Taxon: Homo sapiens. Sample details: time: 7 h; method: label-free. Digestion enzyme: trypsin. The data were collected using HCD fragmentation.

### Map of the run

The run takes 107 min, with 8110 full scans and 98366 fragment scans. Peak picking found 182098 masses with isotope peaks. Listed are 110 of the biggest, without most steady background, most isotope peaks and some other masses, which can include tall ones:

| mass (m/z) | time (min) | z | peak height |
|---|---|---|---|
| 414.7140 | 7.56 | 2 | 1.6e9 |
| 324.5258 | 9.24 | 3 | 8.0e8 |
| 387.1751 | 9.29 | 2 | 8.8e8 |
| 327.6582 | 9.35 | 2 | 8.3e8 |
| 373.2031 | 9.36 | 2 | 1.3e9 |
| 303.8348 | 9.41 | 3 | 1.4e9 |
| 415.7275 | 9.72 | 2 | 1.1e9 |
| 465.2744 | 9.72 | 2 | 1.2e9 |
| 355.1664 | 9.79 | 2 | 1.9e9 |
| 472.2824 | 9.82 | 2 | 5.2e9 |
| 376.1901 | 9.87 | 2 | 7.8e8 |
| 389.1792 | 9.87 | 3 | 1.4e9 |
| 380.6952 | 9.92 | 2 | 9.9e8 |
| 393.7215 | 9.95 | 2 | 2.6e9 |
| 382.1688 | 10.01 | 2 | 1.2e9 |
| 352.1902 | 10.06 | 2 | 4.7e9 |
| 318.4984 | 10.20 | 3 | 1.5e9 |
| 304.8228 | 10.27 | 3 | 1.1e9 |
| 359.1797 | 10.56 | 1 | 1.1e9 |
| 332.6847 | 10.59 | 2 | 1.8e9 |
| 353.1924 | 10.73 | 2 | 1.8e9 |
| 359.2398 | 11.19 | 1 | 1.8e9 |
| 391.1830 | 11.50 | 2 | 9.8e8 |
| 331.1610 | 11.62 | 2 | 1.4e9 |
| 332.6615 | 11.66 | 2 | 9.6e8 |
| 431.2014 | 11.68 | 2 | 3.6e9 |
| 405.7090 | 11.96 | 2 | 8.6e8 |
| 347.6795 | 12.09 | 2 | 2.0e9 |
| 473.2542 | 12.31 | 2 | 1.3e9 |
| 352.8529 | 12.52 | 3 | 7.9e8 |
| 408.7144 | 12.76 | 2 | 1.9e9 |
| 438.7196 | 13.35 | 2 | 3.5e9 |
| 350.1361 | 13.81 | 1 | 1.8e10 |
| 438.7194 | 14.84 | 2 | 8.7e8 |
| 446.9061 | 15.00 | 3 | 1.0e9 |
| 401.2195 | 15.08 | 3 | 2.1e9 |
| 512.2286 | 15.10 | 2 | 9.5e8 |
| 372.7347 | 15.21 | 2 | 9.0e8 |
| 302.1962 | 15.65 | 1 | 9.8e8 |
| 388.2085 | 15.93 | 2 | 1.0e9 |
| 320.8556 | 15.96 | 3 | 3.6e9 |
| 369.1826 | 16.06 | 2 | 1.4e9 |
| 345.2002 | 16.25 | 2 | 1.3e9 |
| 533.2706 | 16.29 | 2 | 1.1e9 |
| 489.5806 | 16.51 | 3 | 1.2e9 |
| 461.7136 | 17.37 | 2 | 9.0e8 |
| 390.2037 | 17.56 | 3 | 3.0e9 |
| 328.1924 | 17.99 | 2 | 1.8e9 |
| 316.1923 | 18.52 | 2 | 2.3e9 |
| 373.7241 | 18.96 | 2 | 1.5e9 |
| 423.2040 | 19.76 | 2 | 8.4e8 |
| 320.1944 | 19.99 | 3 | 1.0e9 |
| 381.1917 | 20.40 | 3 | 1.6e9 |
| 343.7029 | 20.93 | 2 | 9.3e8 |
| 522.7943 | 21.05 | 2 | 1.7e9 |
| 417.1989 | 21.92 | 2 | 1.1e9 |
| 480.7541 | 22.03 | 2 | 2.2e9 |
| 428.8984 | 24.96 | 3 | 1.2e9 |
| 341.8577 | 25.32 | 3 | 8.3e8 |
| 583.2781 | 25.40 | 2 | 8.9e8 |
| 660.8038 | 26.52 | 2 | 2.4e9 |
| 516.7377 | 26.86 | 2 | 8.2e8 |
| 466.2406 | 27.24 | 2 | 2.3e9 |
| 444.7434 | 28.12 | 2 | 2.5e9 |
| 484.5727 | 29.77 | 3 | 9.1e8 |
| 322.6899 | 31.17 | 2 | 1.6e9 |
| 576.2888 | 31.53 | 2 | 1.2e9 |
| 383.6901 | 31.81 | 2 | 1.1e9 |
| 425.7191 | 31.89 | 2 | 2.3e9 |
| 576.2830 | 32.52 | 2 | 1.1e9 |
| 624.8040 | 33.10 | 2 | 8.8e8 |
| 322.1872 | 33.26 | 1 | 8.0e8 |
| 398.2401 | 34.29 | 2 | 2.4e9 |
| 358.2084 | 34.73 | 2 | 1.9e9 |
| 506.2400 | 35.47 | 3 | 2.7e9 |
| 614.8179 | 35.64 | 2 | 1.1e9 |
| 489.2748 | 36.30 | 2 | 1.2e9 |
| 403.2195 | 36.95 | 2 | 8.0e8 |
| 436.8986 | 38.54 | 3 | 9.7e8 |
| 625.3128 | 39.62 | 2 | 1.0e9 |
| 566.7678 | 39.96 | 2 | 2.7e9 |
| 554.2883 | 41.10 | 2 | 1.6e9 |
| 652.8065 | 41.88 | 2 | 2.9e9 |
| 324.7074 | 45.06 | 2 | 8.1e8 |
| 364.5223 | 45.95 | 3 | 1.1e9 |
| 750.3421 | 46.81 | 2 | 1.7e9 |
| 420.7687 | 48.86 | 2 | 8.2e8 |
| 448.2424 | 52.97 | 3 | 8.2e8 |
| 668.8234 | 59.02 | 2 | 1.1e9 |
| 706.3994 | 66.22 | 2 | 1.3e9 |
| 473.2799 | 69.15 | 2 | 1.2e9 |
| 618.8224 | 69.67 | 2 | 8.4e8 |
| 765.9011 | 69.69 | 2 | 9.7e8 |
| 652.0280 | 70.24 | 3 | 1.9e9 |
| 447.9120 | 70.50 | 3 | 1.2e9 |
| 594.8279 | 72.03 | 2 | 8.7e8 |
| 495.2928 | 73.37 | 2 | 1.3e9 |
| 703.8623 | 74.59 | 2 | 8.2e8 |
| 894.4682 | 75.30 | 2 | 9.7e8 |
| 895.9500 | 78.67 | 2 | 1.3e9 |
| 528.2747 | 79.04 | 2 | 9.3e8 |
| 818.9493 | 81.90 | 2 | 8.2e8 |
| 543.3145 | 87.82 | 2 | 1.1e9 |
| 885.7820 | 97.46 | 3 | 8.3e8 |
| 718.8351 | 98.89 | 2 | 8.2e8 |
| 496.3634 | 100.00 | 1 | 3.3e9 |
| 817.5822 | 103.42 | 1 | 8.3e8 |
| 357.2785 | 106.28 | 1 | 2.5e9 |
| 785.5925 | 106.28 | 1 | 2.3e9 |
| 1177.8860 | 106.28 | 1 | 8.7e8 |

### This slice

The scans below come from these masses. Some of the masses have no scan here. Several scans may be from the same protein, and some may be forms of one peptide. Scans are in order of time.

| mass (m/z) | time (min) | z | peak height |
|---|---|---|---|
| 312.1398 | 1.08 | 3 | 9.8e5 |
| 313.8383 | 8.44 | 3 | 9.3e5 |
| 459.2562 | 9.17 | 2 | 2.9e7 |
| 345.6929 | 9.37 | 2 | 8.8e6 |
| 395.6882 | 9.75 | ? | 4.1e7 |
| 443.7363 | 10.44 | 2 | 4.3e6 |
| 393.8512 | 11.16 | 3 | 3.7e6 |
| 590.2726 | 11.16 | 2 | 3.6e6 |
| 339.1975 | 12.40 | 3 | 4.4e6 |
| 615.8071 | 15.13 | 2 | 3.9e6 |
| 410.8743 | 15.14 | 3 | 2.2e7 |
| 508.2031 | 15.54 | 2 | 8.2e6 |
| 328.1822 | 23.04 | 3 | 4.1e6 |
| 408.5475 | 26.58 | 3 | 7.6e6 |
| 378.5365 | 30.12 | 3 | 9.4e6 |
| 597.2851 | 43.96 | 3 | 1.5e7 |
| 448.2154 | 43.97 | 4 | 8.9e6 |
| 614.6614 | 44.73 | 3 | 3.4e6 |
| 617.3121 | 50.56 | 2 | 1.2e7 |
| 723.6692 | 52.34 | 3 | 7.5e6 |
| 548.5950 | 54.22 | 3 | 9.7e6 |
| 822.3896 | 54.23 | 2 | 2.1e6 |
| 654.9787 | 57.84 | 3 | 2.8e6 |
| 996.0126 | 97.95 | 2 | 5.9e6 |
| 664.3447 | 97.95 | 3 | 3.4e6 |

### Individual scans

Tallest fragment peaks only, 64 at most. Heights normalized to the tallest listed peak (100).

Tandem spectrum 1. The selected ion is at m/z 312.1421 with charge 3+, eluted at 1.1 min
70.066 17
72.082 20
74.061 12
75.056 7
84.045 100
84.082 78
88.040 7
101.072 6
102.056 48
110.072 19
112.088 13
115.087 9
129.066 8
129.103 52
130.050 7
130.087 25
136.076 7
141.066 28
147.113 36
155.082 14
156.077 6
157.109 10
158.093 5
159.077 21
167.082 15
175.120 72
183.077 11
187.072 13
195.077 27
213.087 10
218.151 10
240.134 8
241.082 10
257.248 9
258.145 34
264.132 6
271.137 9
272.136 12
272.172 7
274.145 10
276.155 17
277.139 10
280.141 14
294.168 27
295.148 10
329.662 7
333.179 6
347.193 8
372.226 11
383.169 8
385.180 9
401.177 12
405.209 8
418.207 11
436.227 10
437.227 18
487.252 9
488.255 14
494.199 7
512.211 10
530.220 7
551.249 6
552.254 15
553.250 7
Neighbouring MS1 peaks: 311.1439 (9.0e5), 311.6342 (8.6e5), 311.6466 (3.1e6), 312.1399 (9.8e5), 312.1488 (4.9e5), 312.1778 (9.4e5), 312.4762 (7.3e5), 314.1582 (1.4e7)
Assignment: EEERDEK (favoured)
Source protein: DNA (cytosine-5)-methyltransferase 1 (DNMT1, P26358) (or a close relative), if the peptide is right
Fragment annotation: {"y1": 147.113, "y1²⁺": 74.061, "y2": 276.155, "y4²⁺": 274.145, "y1-H2O": 129.103, "y1-NH3": 130.087, "y2-H2O": 258.145, "y5-H2O²⁺": 329.662, "b2-H2O": 241.082, "a1": 102.056, "immonium E-H2O": 84.045, "immonium K-NH3": 84.082, "immonium D": 88.040, "immonium R-NH3": 112.088}

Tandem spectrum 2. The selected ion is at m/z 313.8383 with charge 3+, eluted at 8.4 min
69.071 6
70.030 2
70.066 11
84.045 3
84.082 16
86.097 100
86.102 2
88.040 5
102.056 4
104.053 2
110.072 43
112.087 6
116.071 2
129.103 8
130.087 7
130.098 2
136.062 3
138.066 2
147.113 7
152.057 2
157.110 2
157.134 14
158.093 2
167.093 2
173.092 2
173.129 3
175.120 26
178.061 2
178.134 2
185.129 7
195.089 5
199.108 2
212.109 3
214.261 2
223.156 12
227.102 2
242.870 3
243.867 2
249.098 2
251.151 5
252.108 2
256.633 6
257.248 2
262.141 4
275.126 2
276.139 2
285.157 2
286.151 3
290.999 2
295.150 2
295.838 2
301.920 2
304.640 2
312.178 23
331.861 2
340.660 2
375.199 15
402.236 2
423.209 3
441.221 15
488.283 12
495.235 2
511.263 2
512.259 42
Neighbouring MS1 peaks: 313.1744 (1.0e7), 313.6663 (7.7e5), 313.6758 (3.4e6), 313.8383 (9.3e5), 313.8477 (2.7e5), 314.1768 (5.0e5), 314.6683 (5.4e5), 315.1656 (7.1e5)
Assignment: HERQELK (probable)
Source protein: Pre-mRNA-splicing factor ATP-dependent RNA helicase DHX16 (DHX16, O60231)
Fragment annotation: {"y1": 147.113, "b3": 423.209, "b3²⁺": 212.109, "b4²⁺": 276.139, "b5²⁺": 340.660, "y1-H2O": 129.103, "y1-NH3": 130.087, "b2-H2O": 249.098, "immonium E-H2O": 84.045, "immonium K-NH3": 84.082, "immonium L/I": 86.097, "immonium E": 102.056, "immonium H": 110.072, "immonium R-NH3": 112.087}

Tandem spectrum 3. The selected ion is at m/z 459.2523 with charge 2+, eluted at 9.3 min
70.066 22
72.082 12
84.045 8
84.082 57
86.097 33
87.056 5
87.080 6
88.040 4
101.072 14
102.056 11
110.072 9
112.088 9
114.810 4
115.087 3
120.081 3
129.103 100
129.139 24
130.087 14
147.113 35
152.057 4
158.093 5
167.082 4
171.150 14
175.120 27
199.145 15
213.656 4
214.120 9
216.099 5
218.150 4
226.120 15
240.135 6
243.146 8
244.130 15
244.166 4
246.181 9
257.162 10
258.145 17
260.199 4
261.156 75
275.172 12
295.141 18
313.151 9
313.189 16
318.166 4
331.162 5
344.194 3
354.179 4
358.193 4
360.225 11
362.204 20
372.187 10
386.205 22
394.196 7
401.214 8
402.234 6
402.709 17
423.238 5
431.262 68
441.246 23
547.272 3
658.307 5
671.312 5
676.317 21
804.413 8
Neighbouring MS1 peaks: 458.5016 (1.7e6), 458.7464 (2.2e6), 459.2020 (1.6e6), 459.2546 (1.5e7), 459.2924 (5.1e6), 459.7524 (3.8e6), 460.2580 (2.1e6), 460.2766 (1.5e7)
Assignment: IKEEEAAK (secure)
Source protein: DNA (cytosine-5)-methyltransferase 1 (DNMT1, P26358)
Fragment annotation: {"y1": 147.113, "y2": 218.150, "y5": 547.272, "y6": 676.317, "y7": 804.413, "y7²⁺": 402.709, "y1-H2O": 129.103, "y1-NH3": 130.087, "y6-H2O": 658.307, "y7-NH3²⁺": 394.196, "immonium E-H2O": 84.045, "immonium K-NH3": 84.082, "immonium L/I": 86.097, "immonium E": 102.056}

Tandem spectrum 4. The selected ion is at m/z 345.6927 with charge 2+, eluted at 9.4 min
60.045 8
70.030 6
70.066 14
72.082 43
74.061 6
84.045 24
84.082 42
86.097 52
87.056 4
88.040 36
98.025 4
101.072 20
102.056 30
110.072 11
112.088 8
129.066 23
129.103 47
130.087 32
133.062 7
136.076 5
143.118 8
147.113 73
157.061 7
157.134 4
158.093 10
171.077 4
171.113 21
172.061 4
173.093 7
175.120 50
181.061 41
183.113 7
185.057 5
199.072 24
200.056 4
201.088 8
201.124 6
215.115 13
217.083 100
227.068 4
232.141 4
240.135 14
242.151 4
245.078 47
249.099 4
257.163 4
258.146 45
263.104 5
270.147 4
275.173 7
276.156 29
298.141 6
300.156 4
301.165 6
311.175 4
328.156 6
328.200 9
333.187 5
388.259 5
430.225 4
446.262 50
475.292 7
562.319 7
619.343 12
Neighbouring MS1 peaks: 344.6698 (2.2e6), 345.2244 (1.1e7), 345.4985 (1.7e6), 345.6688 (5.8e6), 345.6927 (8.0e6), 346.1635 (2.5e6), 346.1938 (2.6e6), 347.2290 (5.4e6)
Assignment: AGSSLQK (secure)
Source protein: Pre-mRNA-splicing factor ATP-dependent RNA helicase DHX16 (DHX16, O60231)
Fragment annotation: {"y1": 147.113, "y2": 275.173, "y3": 388.259, "y4": 475.292, "y5": 562.319, "y6": 619.343, "b2": 129.066, "y1-H2O": 129.103, "y1-NH3": 130.087, "y2-H2O": 257.163, "y2-NH3": 258.146, "y6-H2O²⁺": 301.165, "a2": 101.072, "immonium S": 60.045, "immonium Q-NH3": 84.045, "immonium K-NH3": 84.082, "immonium L/I": 86.097}

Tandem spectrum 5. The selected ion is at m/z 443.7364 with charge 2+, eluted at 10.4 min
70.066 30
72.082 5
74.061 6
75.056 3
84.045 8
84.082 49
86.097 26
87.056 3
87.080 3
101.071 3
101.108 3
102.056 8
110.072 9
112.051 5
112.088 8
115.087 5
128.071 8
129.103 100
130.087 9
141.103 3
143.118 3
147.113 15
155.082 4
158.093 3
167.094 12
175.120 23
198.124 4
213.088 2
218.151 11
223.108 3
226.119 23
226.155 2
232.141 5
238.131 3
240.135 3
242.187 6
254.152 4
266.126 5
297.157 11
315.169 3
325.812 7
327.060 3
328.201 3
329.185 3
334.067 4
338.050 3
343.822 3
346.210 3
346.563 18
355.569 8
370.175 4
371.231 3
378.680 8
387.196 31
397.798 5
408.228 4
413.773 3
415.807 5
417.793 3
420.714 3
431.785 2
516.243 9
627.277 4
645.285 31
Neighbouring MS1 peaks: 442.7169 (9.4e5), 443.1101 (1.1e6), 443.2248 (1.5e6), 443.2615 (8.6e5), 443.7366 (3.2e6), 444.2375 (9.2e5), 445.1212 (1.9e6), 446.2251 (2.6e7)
Assignment: LKEEPDR (probable)
Source protein: DNA (cytosine-5)-methyltransferase 1 (DNMT1, P26358)
Fragment annotation: {"y1": 175.120, "y3": 387.196, "y4": 516.243, "y5": 645.285, "b2": 242.187, "b3": 371.231, "y1-NH3": 158.093, "y3-NH3": 370.175, "y5-H2O": 627.277, "y6-NH3²⁺": 378.680, "immonium P": 70.066, "immonium E-H2O": 84.045, "immonium K-NH3": 84.082, "immonium L/I": 86.097, "immonium K": 101.108, "immonium E": 102.056, "immonium R-NH3": 112.088}

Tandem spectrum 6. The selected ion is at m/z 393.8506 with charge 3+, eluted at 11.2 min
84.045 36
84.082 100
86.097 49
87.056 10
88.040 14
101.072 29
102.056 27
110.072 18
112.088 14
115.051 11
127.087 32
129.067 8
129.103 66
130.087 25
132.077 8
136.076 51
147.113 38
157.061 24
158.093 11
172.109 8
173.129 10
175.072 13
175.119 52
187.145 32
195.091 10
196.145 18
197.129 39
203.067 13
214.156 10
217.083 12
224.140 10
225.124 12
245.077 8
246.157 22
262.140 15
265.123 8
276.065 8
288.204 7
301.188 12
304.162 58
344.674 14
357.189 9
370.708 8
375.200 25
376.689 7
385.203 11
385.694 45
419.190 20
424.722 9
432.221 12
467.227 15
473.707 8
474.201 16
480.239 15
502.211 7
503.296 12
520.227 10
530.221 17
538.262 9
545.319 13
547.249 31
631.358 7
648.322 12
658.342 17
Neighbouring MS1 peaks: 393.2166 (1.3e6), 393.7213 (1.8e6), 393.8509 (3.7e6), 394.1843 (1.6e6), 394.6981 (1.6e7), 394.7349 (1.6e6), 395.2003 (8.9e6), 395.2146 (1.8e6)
Assignment: SDESIKEEDK (secure)
Source protein: DNA (cytosine-5)-methyltransferase 1 (DNMT1, P26358)
Fragment annotation: {"y1": 147.113, "y2": 262.140, "y4": 520.227, "y5": 648.322, "y7²⁺": 424.722, "b2": 203.067, "y1-H2O": 129.103, "y1-NH3": 130.087, "y4-H2O": 502.211, "y8-H2O²⁺": 480.239, "a2": 175.072, "immonium E-H2O": 84.045, "immonium K-NH3": 84.082, "immonium L/I": 86.097, "immonium D": 88.040, "immonium E": 102.056}

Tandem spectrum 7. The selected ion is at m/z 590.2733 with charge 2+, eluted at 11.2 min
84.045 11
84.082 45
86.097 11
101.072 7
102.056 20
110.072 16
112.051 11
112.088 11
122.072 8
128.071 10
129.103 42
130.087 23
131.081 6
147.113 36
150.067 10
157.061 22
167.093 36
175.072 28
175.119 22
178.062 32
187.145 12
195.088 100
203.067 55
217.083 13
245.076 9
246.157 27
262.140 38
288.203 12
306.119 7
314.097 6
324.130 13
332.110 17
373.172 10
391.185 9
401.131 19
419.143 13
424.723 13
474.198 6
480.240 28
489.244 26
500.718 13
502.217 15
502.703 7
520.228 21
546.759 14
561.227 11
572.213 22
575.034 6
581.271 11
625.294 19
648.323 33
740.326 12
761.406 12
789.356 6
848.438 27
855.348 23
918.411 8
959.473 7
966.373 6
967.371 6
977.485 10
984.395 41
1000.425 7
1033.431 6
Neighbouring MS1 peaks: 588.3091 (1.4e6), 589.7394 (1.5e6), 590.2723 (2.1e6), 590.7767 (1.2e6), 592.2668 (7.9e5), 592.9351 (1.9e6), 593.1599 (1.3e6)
The same neutral mass as scan 6, in a different charge state and at about the same time. Shared peaks include that scan's b2, y1, y2, y4, y5 and y7²⁺.
Assignment: SDESIKEEDK (secure)
Source protein: DNA (cytosine-5)-methyltransferase 1 (DNMT1, P26358)
Fragment annotation: {"y1": 147.113, "y2": 262.140, "y3": 391.185, "y4": 520.228, "y5": 648.323, "y6": 761.406, "y7": 848.438, "y7²⁺": 424.723, "y8": 977.485, "y8²⁺": 489.244, "y9²⁺": 546.759, "b2": 203.067, "b3": 332.110, "b4": 419.143, "b7": 789.356, "b8": 918.411, "b9": 1033.431, "y1-H2O": 129.103, "y1-NH3": 130.087, "y3-H2O": 373.172, "y4-H2O": 502.217, "y8-H2O": 959.473, "y8-H2O²⁺": 480.240, "b3-H2O": 314.097, "b4-H2O": 401.131, "a2": 175.072, "p-H2O²⁺": 581.271, "internal ES": 217.083, "internal DE": 245.076, "immonium E-H2O": 84.045, "immonium K-NH3": 84.082, "immonium L/I": 86.097, "immonium E": 102.056}

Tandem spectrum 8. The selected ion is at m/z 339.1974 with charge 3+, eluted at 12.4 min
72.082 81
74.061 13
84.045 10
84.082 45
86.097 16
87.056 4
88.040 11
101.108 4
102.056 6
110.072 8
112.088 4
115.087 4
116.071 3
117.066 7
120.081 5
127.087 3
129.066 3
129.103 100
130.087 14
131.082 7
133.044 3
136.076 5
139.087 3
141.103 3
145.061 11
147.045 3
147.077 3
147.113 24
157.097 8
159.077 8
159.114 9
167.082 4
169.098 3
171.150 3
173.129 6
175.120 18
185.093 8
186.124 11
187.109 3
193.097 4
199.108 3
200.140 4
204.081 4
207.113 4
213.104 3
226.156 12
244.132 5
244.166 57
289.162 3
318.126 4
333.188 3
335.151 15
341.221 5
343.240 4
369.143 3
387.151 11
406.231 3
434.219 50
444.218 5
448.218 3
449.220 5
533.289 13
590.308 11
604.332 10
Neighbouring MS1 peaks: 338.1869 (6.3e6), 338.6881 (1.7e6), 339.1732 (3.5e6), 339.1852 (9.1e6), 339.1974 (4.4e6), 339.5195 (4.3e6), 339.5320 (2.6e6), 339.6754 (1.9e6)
Assignment: PSVKPTSATK (outside chance)
Source protein: Zinc finger protein 638 (ZNF638, Q14966), if the peptide is right
Fragment annotation: {"y1": 147.113, "y1²⁺": 74.061, "y4": 406.231, "y6": 604.332, "b2": 185.093, "y1-H2O": 129.103, "y1-NH3": 130.087, "y2-NH3²⁺": 116.071, "b2-H2O": 167.082, "a2": 157.097, "immonium V": 72.082, "immonium K-NH3": 84.082, "immonium K": 101.108}

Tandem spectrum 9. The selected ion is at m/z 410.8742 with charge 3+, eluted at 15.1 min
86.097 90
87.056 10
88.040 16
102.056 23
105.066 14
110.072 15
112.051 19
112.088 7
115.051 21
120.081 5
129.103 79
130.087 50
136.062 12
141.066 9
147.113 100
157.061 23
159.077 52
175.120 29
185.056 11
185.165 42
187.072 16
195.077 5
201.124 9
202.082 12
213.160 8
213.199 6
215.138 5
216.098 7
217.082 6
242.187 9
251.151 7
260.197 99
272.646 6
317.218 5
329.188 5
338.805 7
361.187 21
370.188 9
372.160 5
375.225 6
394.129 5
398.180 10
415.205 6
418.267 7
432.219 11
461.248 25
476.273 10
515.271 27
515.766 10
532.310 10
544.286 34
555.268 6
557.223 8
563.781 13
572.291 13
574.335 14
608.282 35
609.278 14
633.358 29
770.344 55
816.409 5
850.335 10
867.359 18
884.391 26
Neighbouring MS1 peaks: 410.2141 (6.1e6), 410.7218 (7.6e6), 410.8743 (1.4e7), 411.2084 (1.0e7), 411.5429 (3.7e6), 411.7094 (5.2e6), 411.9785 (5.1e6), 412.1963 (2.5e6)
Assignment: SNGRPNETDIK (secure)
Source protein: DNA (cytosine-5)-methyltransferase 1 (DNMT1, P26358)
Fragment annotation: {"y1": 147.113, "y2": 260.197, "y3": 375.225, "y4": 476.273, "y7": 816.409, "y9²⁺": 515.271, "y10²⁺": 572.291, "b2": 202.082, "b4": 415.205, "y1-H2O": 129.103, "y1-NH3": 130.087, "y2-H2O": 242.187, "y10-NH3²⁺": 563.781, "b2-NH3": 185.056, "b4-NH3": 398.180, "b6-NH3": 609.278, "internal PNETD": 557.223, "immonium L/I": 86.097, "immonium N": 87.056, "immonium D": 88.040, "immonium E": 102.056, "immonium R-NH3": 112.088}

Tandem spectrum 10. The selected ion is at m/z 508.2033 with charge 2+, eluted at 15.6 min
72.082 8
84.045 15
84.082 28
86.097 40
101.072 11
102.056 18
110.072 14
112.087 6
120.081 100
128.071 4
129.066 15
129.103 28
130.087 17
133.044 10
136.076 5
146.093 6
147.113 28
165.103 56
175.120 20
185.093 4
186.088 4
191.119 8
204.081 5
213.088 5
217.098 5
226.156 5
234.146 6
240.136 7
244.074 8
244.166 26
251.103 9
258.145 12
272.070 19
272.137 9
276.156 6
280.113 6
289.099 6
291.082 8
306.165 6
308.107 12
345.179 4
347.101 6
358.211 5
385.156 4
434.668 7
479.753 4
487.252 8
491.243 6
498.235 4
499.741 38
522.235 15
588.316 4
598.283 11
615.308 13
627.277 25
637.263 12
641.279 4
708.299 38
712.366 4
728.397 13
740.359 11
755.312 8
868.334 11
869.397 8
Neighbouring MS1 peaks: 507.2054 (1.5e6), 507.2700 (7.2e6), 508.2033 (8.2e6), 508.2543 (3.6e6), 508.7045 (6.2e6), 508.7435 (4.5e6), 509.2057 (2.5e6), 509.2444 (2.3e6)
Assignment: FC[Carbamidomethyl]ADC[Carbamidomethyl]QSK (secure)
Source protein: Stromal membrane-associated protein 2 (SMAP2, Q8WU79)
Fragment annotation: {"y1": 147.113, "y2": 234.146, "y4": 522.235, "y5": 637.263, "y6": 708.299, "y7": 868.334, "y7²⁺": 434.668, "b2": 308.107, "y1-H2O": 129.103, "y1-NH3": 130.087, "y3-NH3": 345.179, "a2": 280.113, "internal C[Carbamidomethyl]AD": 347.101, "immonium Q-NH3": 84.045, "immonium K-NH3": 84.082, "immonium Q": 101.072, "immonium F": 120.081, "immonium C(cam)": 133.044}

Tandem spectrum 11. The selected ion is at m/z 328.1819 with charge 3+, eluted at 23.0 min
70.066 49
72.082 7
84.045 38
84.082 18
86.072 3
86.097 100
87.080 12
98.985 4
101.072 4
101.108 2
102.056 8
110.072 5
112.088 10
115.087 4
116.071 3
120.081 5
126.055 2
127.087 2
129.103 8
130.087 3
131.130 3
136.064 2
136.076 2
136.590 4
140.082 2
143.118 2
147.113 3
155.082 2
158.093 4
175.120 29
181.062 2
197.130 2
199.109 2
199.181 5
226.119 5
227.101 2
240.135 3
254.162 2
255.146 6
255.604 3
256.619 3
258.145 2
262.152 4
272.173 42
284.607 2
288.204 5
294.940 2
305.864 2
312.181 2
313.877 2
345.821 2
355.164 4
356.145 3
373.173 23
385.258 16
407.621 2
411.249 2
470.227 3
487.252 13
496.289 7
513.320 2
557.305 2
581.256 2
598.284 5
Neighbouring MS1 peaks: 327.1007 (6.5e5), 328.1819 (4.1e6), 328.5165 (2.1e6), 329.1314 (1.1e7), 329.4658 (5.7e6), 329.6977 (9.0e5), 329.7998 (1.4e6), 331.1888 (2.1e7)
Assignment: KEDPQLPR (secure)
Source protein: Stromal membrane-associated protein 2 (SMAP2, Q8WU79)
Fragment annotation: {"y1": 175.120, "y2": 272.173, "y2²⁺": 136.590, "y3": 385.258, "y4": 513.320, "b2": 258.145, "b3": 373.173, "b4": 470.227, "b5": 598.284, "y1-NH3": 158.093, "y2-H2O": 254.162, "y2-NH3": 255.146, "y4-NH3": 496.289, "b2-H2O": 240.135, "b3-H2O": 355.164, "b3-NH3": 356.145, "b4-NH3²⁺": 227.101, "b5-NH3": 581.256, "a1": 101.108, "internal PQ": 226.119, "immonium P": 70.066, "immonium E-H2O": 84.045, "immonium K-NH3": 84.082, "immonium L/I": 86.097, "immonium Q": 101.072, "immonium E": 102.056, "immonium R-NH3": 112.088}

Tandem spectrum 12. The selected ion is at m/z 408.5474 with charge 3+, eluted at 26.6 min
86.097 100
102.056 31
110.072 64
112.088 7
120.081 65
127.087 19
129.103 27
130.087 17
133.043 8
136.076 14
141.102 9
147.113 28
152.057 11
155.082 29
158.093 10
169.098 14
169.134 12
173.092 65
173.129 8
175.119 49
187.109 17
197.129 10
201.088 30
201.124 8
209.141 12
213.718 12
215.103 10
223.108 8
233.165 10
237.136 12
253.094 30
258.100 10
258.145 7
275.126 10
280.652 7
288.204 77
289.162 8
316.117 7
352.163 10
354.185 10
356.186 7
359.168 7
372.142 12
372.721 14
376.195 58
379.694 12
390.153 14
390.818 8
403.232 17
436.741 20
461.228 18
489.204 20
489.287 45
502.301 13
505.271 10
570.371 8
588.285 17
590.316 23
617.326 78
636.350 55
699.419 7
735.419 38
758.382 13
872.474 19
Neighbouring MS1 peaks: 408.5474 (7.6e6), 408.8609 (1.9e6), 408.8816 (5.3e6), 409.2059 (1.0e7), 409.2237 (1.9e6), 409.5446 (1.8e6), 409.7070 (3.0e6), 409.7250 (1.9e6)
Assignment: VDHHVFISNR (secure)
Source protein: Zinc finger protein 638 (ZNF638, Q14966)
Fragment annotation: {"y1": 175.119, "y2": 289.162, "y3": 376.195, "y5": 636.350, "y6": 735.419, "y7": 872.474, "y7²⁺": 436.741, "y8²⁺": 505.271, "b2": 215.103, "b3": 352.163, "b5": 588.285, "y1-NH3": 158.093, "y3-NH3": 359.168, "a2": 187.109, "internal IS-CO": 173.129, "internal IS": 201.124, "internal HV-CO": 209.141, "internal HV": 237.136, "internal DH": 253.094, "internal HH": 275.126, "internal DHH": 390.153, "immonium L/I": 86.097, "immonium H": 110.072, "immonium R-NH3": 112.088, "immonium F": 120.081}

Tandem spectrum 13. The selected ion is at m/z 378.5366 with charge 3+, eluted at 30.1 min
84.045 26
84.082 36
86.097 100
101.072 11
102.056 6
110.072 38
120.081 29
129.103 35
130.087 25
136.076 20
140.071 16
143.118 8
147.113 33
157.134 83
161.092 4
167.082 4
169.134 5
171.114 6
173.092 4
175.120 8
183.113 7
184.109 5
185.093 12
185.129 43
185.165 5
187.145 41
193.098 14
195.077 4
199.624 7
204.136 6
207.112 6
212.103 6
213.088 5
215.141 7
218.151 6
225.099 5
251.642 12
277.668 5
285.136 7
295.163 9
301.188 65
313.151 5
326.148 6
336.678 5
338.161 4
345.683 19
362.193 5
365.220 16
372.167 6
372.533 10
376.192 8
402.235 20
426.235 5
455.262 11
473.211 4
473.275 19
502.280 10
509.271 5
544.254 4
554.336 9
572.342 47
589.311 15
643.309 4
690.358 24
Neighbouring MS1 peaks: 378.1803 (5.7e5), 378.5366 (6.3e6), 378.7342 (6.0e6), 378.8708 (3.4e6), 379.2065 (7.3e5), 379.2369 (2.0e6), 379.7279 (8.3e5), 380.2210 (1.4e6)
Assignment: QTTITSHFAK (secure)
Source protein: DNA (cytosine-5)-methyltransferase 1 (DNMT1, P26358)
Fragment annotation: {"y1": 147.113, "y2": 218.151, "y3": 365.220, "y3²⁺": 183.113, "y4": 502.280, "y4²⁺": 251.642, "y5": 589.311, "y5²⁺": 295.163, "y6": 690.358, "y6²⁺": 345.683, "y1-H2O": 129.103, "y1-NH3": 130.087, "y6-H2O²⁺": 336.678, "b2-H2O": 212.103, "b2-NH3": 213.088, "b3-H2O": 313.151, "b4-H2O": 426.235, "b7-H2O²⁺": 376.192, "a1": 101.072, "p-H2O³⁺": 372.533, "internal TSH": 326.148, "internal SHF": 372.167, "immonium Q-NH3": 84.045, "immonium K-NH3": 84.082, "immonium L/I": 86.097, "immonium H": 110.072, "immonium F": 120.081}

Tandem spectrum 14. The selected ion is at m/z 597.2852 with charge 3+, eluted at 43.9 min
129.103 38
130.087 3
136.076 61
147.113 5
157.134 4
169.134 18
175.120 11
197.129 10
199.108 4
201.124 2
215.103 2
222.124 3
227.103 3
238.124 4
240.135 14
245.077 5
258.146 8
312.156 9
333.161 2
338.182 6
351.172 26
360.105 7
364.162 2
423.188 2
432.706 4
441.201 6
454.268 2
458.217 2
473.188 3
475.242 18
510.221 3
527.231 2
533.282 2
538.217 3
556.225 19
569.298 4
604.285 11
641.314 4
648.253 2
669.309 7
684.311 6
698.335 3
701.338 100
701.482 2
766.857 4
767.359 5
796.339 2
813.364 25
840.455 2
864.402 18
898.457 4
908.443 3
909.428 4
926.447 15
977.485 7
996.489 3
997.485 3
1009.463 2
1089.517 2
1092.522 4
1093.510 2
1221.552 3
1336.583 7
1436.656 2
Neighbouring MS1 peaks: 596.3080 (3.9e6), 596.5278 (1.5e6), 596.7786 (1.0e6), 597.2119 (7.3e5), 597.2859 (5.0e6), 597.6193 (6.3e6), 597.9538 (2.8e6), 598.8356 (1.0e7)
Assignment: KEPVDEDLYPEHYR (secure)
Source protein: DNA (cytosine-5)-methyltransferase 1 (DNMT1, P26358)
Fragment annotation: {"y1": 175.120, "y2": 338.182, "y3": 475.242, "y3²⁺": 238.124, "y4": 604.285, "y5": 701.338, "y5²⁺": 351.172, "y6": 864.402, "y6²⁺": 432.706, "y7": 977.485, "y8": 1092.522, "y9": 1221.552, "y10": 1336.583, "y12²⁺": 766.857, "b2": 258.146, "b4": 454.268, "b5": 569.298, "b6": 698.335, "b7": 813.364, "b8": 926.447, "b9": 1089.517, "y3-NH3": 458.217, "y5-NH3": 684.311, "b2-H2O": 240.135, "b7-NH3": 796.339, "b8-H2O": 908.443, "b8-NH3": 909.428, "a8": 898.457, "internal PV-CO": 169.134, "internal PV": 197.129, "internal EP-CO": 199.108, "internal VD": 215.103, "internal EP": 227.103, "internal DE": 245.077, "internal PVD": 312.156, "internal DED": 360.105, "internal PEH": 364.162, "internal EPVD": 441.201, "internal DEDL": 473.188, "internal PVDED": 556.225, "internal PVDEDL": 669.309, "immonium Y": 136.076, "y12²⁺ 13C": 767.359}

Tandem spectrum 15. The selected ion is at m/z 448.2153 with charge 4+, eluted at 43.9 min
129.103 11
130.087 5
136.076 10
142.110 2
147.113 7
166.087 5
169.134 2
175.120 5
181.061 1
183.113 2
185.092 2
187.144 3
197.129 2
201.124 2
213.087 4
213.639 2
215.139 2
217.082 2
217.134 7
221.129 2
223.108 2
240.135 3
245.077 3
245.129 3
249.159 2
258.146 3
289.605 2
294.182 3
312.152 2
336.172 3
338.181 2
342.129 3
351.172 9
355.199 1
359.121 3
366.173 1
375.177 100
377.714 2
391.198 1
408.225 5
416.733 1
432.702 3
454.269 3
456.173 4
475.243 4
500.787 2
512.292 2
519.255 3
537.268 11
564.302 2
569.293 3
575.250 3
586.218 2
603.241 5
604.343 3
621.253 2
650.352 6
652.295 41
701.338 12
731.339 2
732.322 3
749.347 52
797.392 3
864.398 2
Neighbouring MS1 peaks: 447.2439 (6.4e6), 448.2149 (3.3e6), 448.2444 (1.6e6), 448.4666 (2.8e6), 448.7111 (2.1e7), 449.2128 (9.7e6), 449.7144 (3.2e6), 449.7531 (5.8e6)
The same neutral mass as scan 14, at another charge and at about the same time. Shared peaks include scan 14's b5, y1, y2, y3, y5, y5²⁺, y6 and y6²⁺.
Assignment: KEPVDEDLYPEHYR (probable)
Source protein: DNA (cytosine-5)-methyltransferase 1 (DNMT1, P26358)
Fragment annotation: {"y1": 175.120, "y2": 338.181, "y3": 475.243, "y5": 701.338, "y5²⁺": 351.172, "y6": 864.398, "y6²⁺": 432.702, "b2": 258.146, "b3": 355.199, "b4": 454.269, "b5": 569.293, "b2-H2O": 240.135, "immonium Y": 136.076}

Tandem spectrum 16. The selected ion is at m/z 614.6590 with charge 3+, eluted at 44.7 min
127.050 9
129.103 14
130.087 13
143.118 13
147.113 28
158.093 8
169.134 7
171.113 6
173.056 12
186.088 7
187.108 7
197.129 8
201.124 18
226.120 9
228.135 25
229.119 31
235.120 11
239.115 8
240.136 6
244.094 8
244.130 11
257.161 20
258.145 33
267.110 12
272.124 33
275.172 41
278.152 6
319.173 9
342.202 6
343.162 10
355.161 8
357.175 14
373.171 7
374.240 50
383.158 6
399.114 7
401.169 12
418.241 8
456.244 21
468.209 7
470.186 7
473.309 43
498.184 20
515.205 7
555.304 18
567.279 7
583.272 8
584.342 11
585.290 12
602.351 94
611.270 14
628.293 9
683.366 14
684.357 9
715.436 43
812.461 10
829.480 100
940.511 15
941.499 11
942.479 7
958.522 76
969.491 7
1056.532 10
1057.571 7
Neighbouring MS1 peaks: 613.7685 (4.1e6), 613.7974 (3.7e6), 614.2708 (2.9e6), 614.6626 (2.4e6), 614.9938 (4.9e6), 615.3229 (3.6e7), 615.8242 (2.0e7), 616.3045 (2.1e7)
Assignment: IPHEPVINSSNVHVGSR (probable)
Source protein: Zinc finger protein 638 (ZNF638, Q14966)
Fragment annotation: {"y3": 319.173, "y4": 418.241, "y5": 555.304, "y5²⁺": 278.152, "y9": 942.479, "y10": 1056.532, "y13²⁺": 683.366, "y1-NH3": 158.093}
Probably mixed in: GDVENIEVVQK (2+), giving y1 147.113, b2 173.056, b3 272.124, y2 275.172, y3 374.240, b4 401.169, y4 473.309, y5 602.351, b6 628.293, y6 715.436, y7 829.480, y8 958.522

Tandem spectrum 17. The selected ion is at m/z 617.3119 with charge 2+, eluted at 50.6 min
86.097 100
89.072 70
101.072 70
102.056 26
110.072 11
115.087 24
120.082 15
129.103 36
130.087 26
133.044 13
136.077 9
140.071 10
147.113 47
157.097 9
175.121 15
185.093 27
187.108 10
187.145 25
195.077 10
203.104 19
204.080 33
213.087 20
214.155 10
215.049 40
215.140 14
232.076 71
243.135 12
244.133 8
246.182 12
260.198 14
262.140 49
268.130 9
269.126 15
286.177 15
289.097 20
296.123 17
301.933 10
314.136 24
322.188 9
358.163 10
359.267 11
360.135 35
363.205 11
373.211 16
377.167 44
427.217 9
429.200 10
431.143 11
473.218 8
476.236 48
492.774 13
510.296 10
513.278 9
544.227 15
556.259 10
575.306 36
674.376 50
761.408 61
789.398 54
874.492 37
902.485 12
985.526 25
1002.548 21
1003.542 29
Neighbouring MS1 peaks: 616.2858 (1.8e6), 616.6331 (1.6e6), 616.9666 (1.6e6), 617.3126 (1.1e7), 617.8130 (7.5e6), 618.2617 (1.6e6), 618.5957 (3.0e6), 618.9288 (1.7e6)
Assignment: AC[Carbamidomethyl]QLSVVVDDK (secure)
Source protein: DNA (cytosine-5)-methyltransferase 1 (DNMT1, P26358)
Fragment annotation: {"y1": 147.113, "y2": 262.140, "y3": 377.167, "y4": 476.236, "y5": 575.306, "y6": 674.376, "y7": 761.408, "y8": 874.492, "y9": 1002.548, "b2": 232.076, "b3": 360.135, "b4": 473.218, "y1-H2O": 129.103, "y1-NH3": 130.087, "y2-H2O": 244.133, "y9-NH3": 985.526, "y9-H2O²⁺": 492.774, "a2": 204.080, "internal SV": 187.108, "internal SVV": 286.177, "internal C[Carbamidomethyl]Q": 289.097, "internal VVDD": 429.200, "immonium L/I": 86.097, "immonium Q": 101.072, "immonium C(cam)": 133.044}

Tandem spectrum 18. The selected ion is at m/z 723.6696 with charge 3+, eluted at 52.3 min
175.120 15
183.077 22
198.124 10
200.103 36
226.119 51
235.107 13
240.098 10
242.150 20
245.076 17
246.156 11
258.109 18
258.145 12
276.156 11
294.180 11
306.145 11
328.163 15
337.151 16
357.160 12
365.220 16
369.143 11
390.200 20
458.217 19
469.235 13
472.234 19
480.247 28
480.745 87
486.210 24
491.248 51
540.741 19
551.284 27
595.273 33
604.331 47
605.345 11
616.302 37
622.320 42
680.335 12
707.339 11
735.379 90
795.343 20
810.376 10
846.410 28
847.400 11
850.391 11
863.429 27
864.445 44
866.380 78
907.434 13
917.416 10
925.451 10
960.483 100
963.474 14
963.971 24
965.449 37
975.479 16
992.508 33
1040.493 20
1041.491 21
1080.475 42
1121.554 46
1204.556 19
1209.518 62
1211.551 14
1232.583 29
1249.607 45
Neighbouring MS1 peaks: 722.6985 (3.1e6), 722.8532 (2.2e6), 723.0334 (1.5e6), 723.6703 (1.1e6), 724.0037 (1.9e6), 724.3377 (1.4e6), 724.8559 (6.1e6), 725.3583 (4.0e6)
Assignment: YGQHPPDAVDEPQMLTNEK (secure)
Source protein: DNA (cytosine-5)-methyltransferase 1 (DNMT1, P26358)
Fragment annotation: {"y2": 276.156, "y3": 390.200, "y4": 491.248, "y5": 604.331, "y7": 863.429, "y8": 960.483, "y8²⁺": 480.745, "y10": 1204.556, "b4": 486.210, "b7": 795.343, "b8": 866.380, "b9": 965.449, "b10": 1080.475, "b10²⁺": 540.741, "b11": 1209.518, "y2-H2O": 258.145, "y7-NH3": 846.410, "y8-NH3²⁺": 472.234, "a4": 458.217, "internal PQ-CO": 198.124, "internal PQ": 226.119, "internal DE": 245.076, "internal PQM": 357.160, "internal PPDAV": 480.247, "internal PPDAVD": 595.273}

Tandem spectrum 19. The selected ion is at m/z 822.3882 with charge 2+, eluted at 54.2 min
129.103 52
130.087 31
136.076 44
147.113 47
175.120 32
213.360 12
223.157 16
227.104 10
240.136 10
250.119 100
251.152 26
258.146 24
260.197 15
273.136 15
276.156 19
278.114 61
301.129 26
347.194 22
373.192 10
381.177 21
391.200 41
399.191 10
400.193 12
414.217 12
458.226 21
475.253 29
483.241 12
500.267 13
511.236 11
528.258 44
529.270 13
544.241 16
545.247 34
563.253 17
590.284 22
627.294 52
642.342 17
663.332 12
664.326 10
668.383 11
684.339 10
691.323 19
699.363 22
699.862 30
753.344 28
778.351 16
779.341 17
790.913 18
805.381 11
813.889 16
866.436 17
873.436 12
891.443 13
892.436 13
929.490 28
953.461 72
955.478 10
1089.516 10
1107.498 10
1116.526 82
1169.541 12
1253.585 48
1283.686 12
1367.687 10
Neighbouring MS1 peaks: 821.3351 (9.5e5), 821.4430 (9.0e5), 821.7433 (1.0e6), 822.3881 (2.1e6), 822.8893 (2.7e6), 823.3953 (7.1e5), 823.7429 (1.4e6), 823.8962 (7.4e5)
Assignment: NYLHYSLYDQAEK (secure)
Source protein: 26S proteasome non-ATPase regulatory subunit 3 (PSMD3, O43242)
Fragment annotation: {"y1": 147.113, "y2": 276.156, "y3": 347.194, "y4": 475.253, "y5": 590.284, "y6": 753.344, "y7": 866.436, "y8": 953.461, "y9": 1116.526, "y10": 1253.585, "y10²⁺": 627.294, "b2": 278.114, "b3": 391.200, "b4": 528.258, "b5": 691.323, "b6": 778.351, "b7": 891.443, "b9": 1169.541, "y1-H2O": 129.103, "y1-NH3": 130.087, "y2-H2O": 258.146, "y4-NH3": 458.226, "b3-H2O": 373.192, "b4-NH3": 511.236, "b7-H2O": 873.436, "a2": 250.119, "a4": 500.267, "a5": 663.332, "internal LH-CO": 223.157, "internal LH": 251.152, "internal HY-CO": 273.136, "internal HY": 301.129, "internal YLH": 414.217, "immonium Y": 136.076}

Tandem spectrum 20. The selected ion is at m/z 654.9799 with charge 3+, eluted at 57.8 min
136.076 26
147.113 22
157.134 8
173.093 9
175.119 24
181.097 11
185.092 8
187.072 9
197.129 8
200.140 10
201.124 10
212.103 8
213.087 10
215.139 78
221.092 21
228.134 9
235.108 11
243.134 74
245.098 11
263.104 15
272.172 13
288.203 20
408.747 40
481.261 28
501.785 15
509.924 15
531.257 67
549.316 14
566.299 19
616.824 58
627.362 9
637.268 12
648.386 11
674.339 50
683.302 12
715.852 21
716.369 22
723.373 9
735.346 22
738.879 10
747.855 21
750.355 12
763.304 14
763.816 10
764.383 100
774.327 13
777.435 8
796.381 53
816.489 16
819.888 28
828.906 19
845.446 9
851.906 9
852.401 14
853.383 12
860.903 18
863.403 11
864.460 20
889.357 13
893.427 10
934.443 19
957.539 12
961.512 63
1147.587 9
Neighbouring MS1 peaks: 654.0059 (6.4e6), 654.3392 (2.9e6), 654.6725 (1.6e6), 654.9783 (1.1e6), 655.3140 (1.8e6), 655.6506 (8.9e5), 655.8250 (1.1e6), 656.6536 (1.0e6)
Assignment: LEEPM[Oxidation]DTEADLQFRPR (secure)
Source protein: 26S proteasome non-ATPase regulatory subunit 3 (PSMD3, O43242)
Fragment annotation: {"y1": 175.119, "y2": 272.172, "y6": 816.489, "y6²⁺": 408.747, "y9²⁺": 566.299, "y10²⁺": 616.824, "y11²⁺": 674.339, "y12²⁺": 747.855, "y13²⁺": 796.381, "y13³⁺": 531.257, "y14²⁺": 860.903, "b2": 243.134, "y12-CH4SO²⁺": 715.852, "y13-CH4SO²⁺": 764.383, "y14-CH4SO²⁺": 828.906, "y14-H2O²⁺": 851.906, "a2": 215.139, "y14-H2O²⁺ 13C": 852.401}

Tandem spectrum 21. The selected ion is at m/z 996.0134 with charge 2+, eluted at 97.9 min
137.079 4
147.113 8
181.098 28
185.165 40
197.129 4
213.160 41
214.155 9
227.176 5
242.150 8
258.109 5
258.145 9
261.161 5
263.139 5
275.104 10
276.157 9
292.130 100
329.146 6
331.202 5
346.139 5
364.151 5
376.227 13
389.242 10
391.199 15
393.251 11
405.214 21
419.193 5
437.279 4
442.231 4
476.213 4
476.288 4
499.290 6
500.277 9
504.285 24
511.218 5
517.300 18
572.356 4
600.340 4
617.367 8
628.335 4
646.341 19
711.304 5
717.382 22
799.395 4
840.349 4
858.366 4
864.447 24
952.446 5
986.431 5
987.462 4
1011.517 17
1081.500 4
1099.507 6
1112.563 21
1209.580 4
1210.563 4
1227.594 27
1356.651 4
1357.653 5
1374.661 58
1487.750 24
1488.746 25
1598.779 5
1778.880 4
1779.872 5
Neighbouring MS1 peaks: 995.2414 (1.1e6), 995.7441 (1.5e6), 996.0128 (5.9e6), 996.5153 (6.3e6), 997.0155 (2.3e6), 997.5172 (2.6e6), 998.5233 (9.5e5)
Assignment: LVYQIFDTFFAEQIEK (secure)
Source protein: DNA (cytosine-5)-methyltransferase 1 (DNMT1, P26358)
Fragment annotation: {"y1": 147.113, "y2": 276.157, "y3": 389.242, "y4": 517.300, "y5": 646.341, "y6": 717.382, "y7": 864.447, "y8": 1011.517, "y9": 1112.563, "y10": 1227.594, "y11": 1374.661, "y12": 1487.750, "y14": 1778.880, "b2": 213.160, "b3": 376.227, "b4": 504.285, "b5": 617.367, "y2-H2O": 258.145, "y4-H2O": 499.290, "y4-NH3": 500.277, "y5-H2O": 628.335, "y10-H2O": 1209.580, "y10-NH3": 1210.563, "y11-H2O": 1356.651, "y11-NH3": 1357.653, "y13-NH3": 1598.779, "y13-H2O²⁺": 799.395, "b5-NH3": 600.340, "a2": 185.165, "a4": 476.288, "internal QI-CO": 214.155, "internal QI": 242.150, "internal EQ": 258.109, "internal IF": 261.161, "internal VY": 263.139, "internal YQ": 292.130, "internal AEQ": 329.146, "internal FDT-H2O": 346.139, "internal FDT": 364.151, "internal VYQ": 391.199, "internal YQI": 405.214, "internal AEQI": 442.231, "internal FAEQ": 476.213, "internal FDTF": 511.218, "y12 13C": 1488.746, "y14 13C": 1779.872}

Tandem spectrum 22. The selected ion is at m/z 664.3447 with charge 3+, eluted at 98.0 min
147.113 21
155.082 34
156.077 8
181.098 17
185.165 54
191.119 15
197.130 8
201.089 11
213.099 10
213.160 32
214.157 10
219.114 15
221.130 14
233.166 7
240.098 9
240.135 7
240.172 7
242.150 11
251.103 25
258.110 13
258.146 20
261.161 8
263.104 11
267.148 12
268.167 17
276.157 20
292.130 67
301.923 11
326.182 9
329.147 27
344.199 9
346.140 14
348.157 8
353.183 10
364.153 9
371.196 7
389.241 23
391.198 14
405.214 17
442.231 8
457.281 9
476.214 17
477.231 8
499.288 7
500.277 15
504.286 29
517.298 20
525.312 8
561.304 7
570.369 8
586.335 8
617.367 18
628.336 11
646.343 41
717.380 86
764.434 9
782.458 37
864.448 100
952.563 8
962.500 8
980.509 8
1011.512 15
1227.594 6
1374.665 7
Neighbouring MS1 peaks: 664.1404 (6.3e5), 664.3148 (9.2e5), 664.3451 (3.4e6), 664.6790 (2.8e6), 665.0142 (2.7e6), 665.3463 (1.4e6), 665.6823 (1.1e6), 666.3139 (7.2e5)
The same neutral mass as scan 21, in a different charge state and at about the same time. The peaks in common include scan 21's y3, y4, y5, y6, y7, y8, y10 and y11.
Assignment: LVYQIFDTFFAEQIEK (secure)
Source protein: DNA (cytosine-5)-methyltransferase 1 (DNMT1, P26358)
Fragment annotation: {"y1": 147.113, "y2": 276.157, "y3": 389.241, "y4": 517.298, "y5": 646.343, "y6": 717.380, "y7": 864.448, "y8": 1011.512, "y10": 1227.594, "y11": 1374.665, "b2": 213.160, "b4": 504.286, "b5": 617.367, "b6": 764.434, "b8": 980.509, "y2-H2O": 258.146, "y4-H2O": 499.288, "y4-NH3": 500.277, "y5-H2O": 628.336, "b8-H2O": 962.500, "a2": 185.165, "internal FA-CO": 191.119, "internal AE": 201.089, "internal QI-CO": 214.157, "internal FA": 219.114, "internal IF-CO": 233.166, "internal EQ-H2O": 240.098, "internal QI": 242.150, "internal EQ": 258.110, "internal IF": 261.161, "internal FD": 263.104, "internal YQ": 292.130, "internal AEQ": 329.147, "internal FDT-H2O": 346.140, "internal FAE": 348.157, "internal EQI-H2O": 353.183, "internal FDT": 364.153, "internal EQI": 371.196, "internal VYQ": 391.198, "internal YQI": 405.214, "internal AEQI": 442.231, "internal FAEQ": 476.214}

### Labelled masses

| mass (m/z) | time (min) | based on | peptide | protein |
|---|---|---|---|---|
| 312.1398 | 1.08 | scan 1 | EEERDEK (uncertain) | DNMT1 (or a close relative), if the peptide is right |
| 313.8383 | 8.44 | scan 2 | HERQELK | DHX16 |
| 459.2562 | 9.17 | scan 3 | IKEEEAAK | DNMT1 |
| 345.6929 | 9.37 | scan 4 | AGSSLQK | DHX16 |
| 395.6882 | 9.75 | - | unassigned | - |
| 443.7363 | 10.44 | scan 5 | LKEEPDR | DNMT1 |
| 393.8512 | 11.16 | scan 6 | SDESIKEEDK | DNMT1 |
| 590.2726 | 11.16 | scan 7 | SDESIKEEDK | DNMT1 |
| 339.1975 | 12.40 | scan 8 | PSVKPTSATK (only a guess) | ZNF638, if the peptide is right |
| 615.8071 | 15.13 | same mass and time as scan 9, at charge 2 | SNGRPNETDIK | DNMT1 |
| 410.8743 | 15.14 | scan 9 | SNGRPNETDIK | DNMT1 |
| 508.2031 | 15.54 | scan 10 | FC[Carbamidomethyl]ADC[Carbamidomethyl]QSK | SMAP2 |
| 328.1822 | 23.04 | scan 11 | KEDPQLPR | SMAP2 |
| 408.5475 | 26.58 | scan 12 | VDHHVFISNR | ZNF638 |
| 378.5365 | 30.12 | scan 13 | QTTITSHFAK | DNMT1 |
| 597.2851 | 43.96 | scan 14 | KEPVDEDLYPEHYR | DNMT1 |
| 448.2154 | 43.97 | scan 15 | KEPVDEDLYPEHYR | DNMT1 |
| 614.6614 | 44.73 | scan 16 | IPHEPVINSSNVHVGSR | ZNF638 |
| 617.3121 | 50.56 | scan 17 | AC[Carbamidomethyl]QLSVVVDDK | DNMT1 |
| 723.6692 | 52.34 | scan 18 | YGQHPPDAVDEPQMLTNEK | DNMT1 |
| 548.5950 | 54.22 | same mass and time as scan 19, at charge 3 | NYLHYSLYDQAEK | PSMD3 |
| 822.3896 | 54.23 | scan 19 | NYLHYSLYDQAEK | PSMD3 |
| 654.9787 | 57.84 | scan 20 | LEEPM[Oxidation]DTEADLQFRPR | PSMD3 |
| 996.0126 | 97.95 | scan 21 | LVYQIFDTFFAEQIEK | DNMT1 |
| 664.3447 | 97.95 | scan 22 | LVYQIFDTFFAEQIEK | DNMT1 |

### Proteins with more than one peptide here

- Scans 2 and 4: 2 peptides of Pre-mRNA-splicing factor ATP-dependent RNA helicase DHX16 (DHX16, O60231). These scans cover residues 114-120 and 265-271 of its 1041 residues.
- Scans 3, 5, 6, 7, 9, 13, 14, 15, 17, 18, 21 and 22: 9 peptides of DNA (cytosine-5)-methyltransferase 1 (DNMT1, P26358). These scans cover residues 164-173, 189-198, 258-264, 367-385, 623-638, 961-974, 1005-1015, 1338-1348 and 1608-1615 of its 1616 residues. Scan 1 may belong here too.
- Scans 10 and 11: 2 peptides of Stromal membrane-associated protein 2 (SMAP2, Q8WU79). These scans cover residues 27-34 and 167-174 of its 429 residues.
- Scans 12 and 16: 2 peptides of Zinc finger protein 638 (ZNF638, Q14966). These scans cover residues 351-367 and 1034-1043 of its 1978 residues. Scan 8 may belong here too.
- Scans 19 and 20: 2 peptides of 26S proteasome non-ATPase regulatory subunit 3 (PSMD3, O43242). These scans cover residues 135-150 and 257-269 of its 534 residues.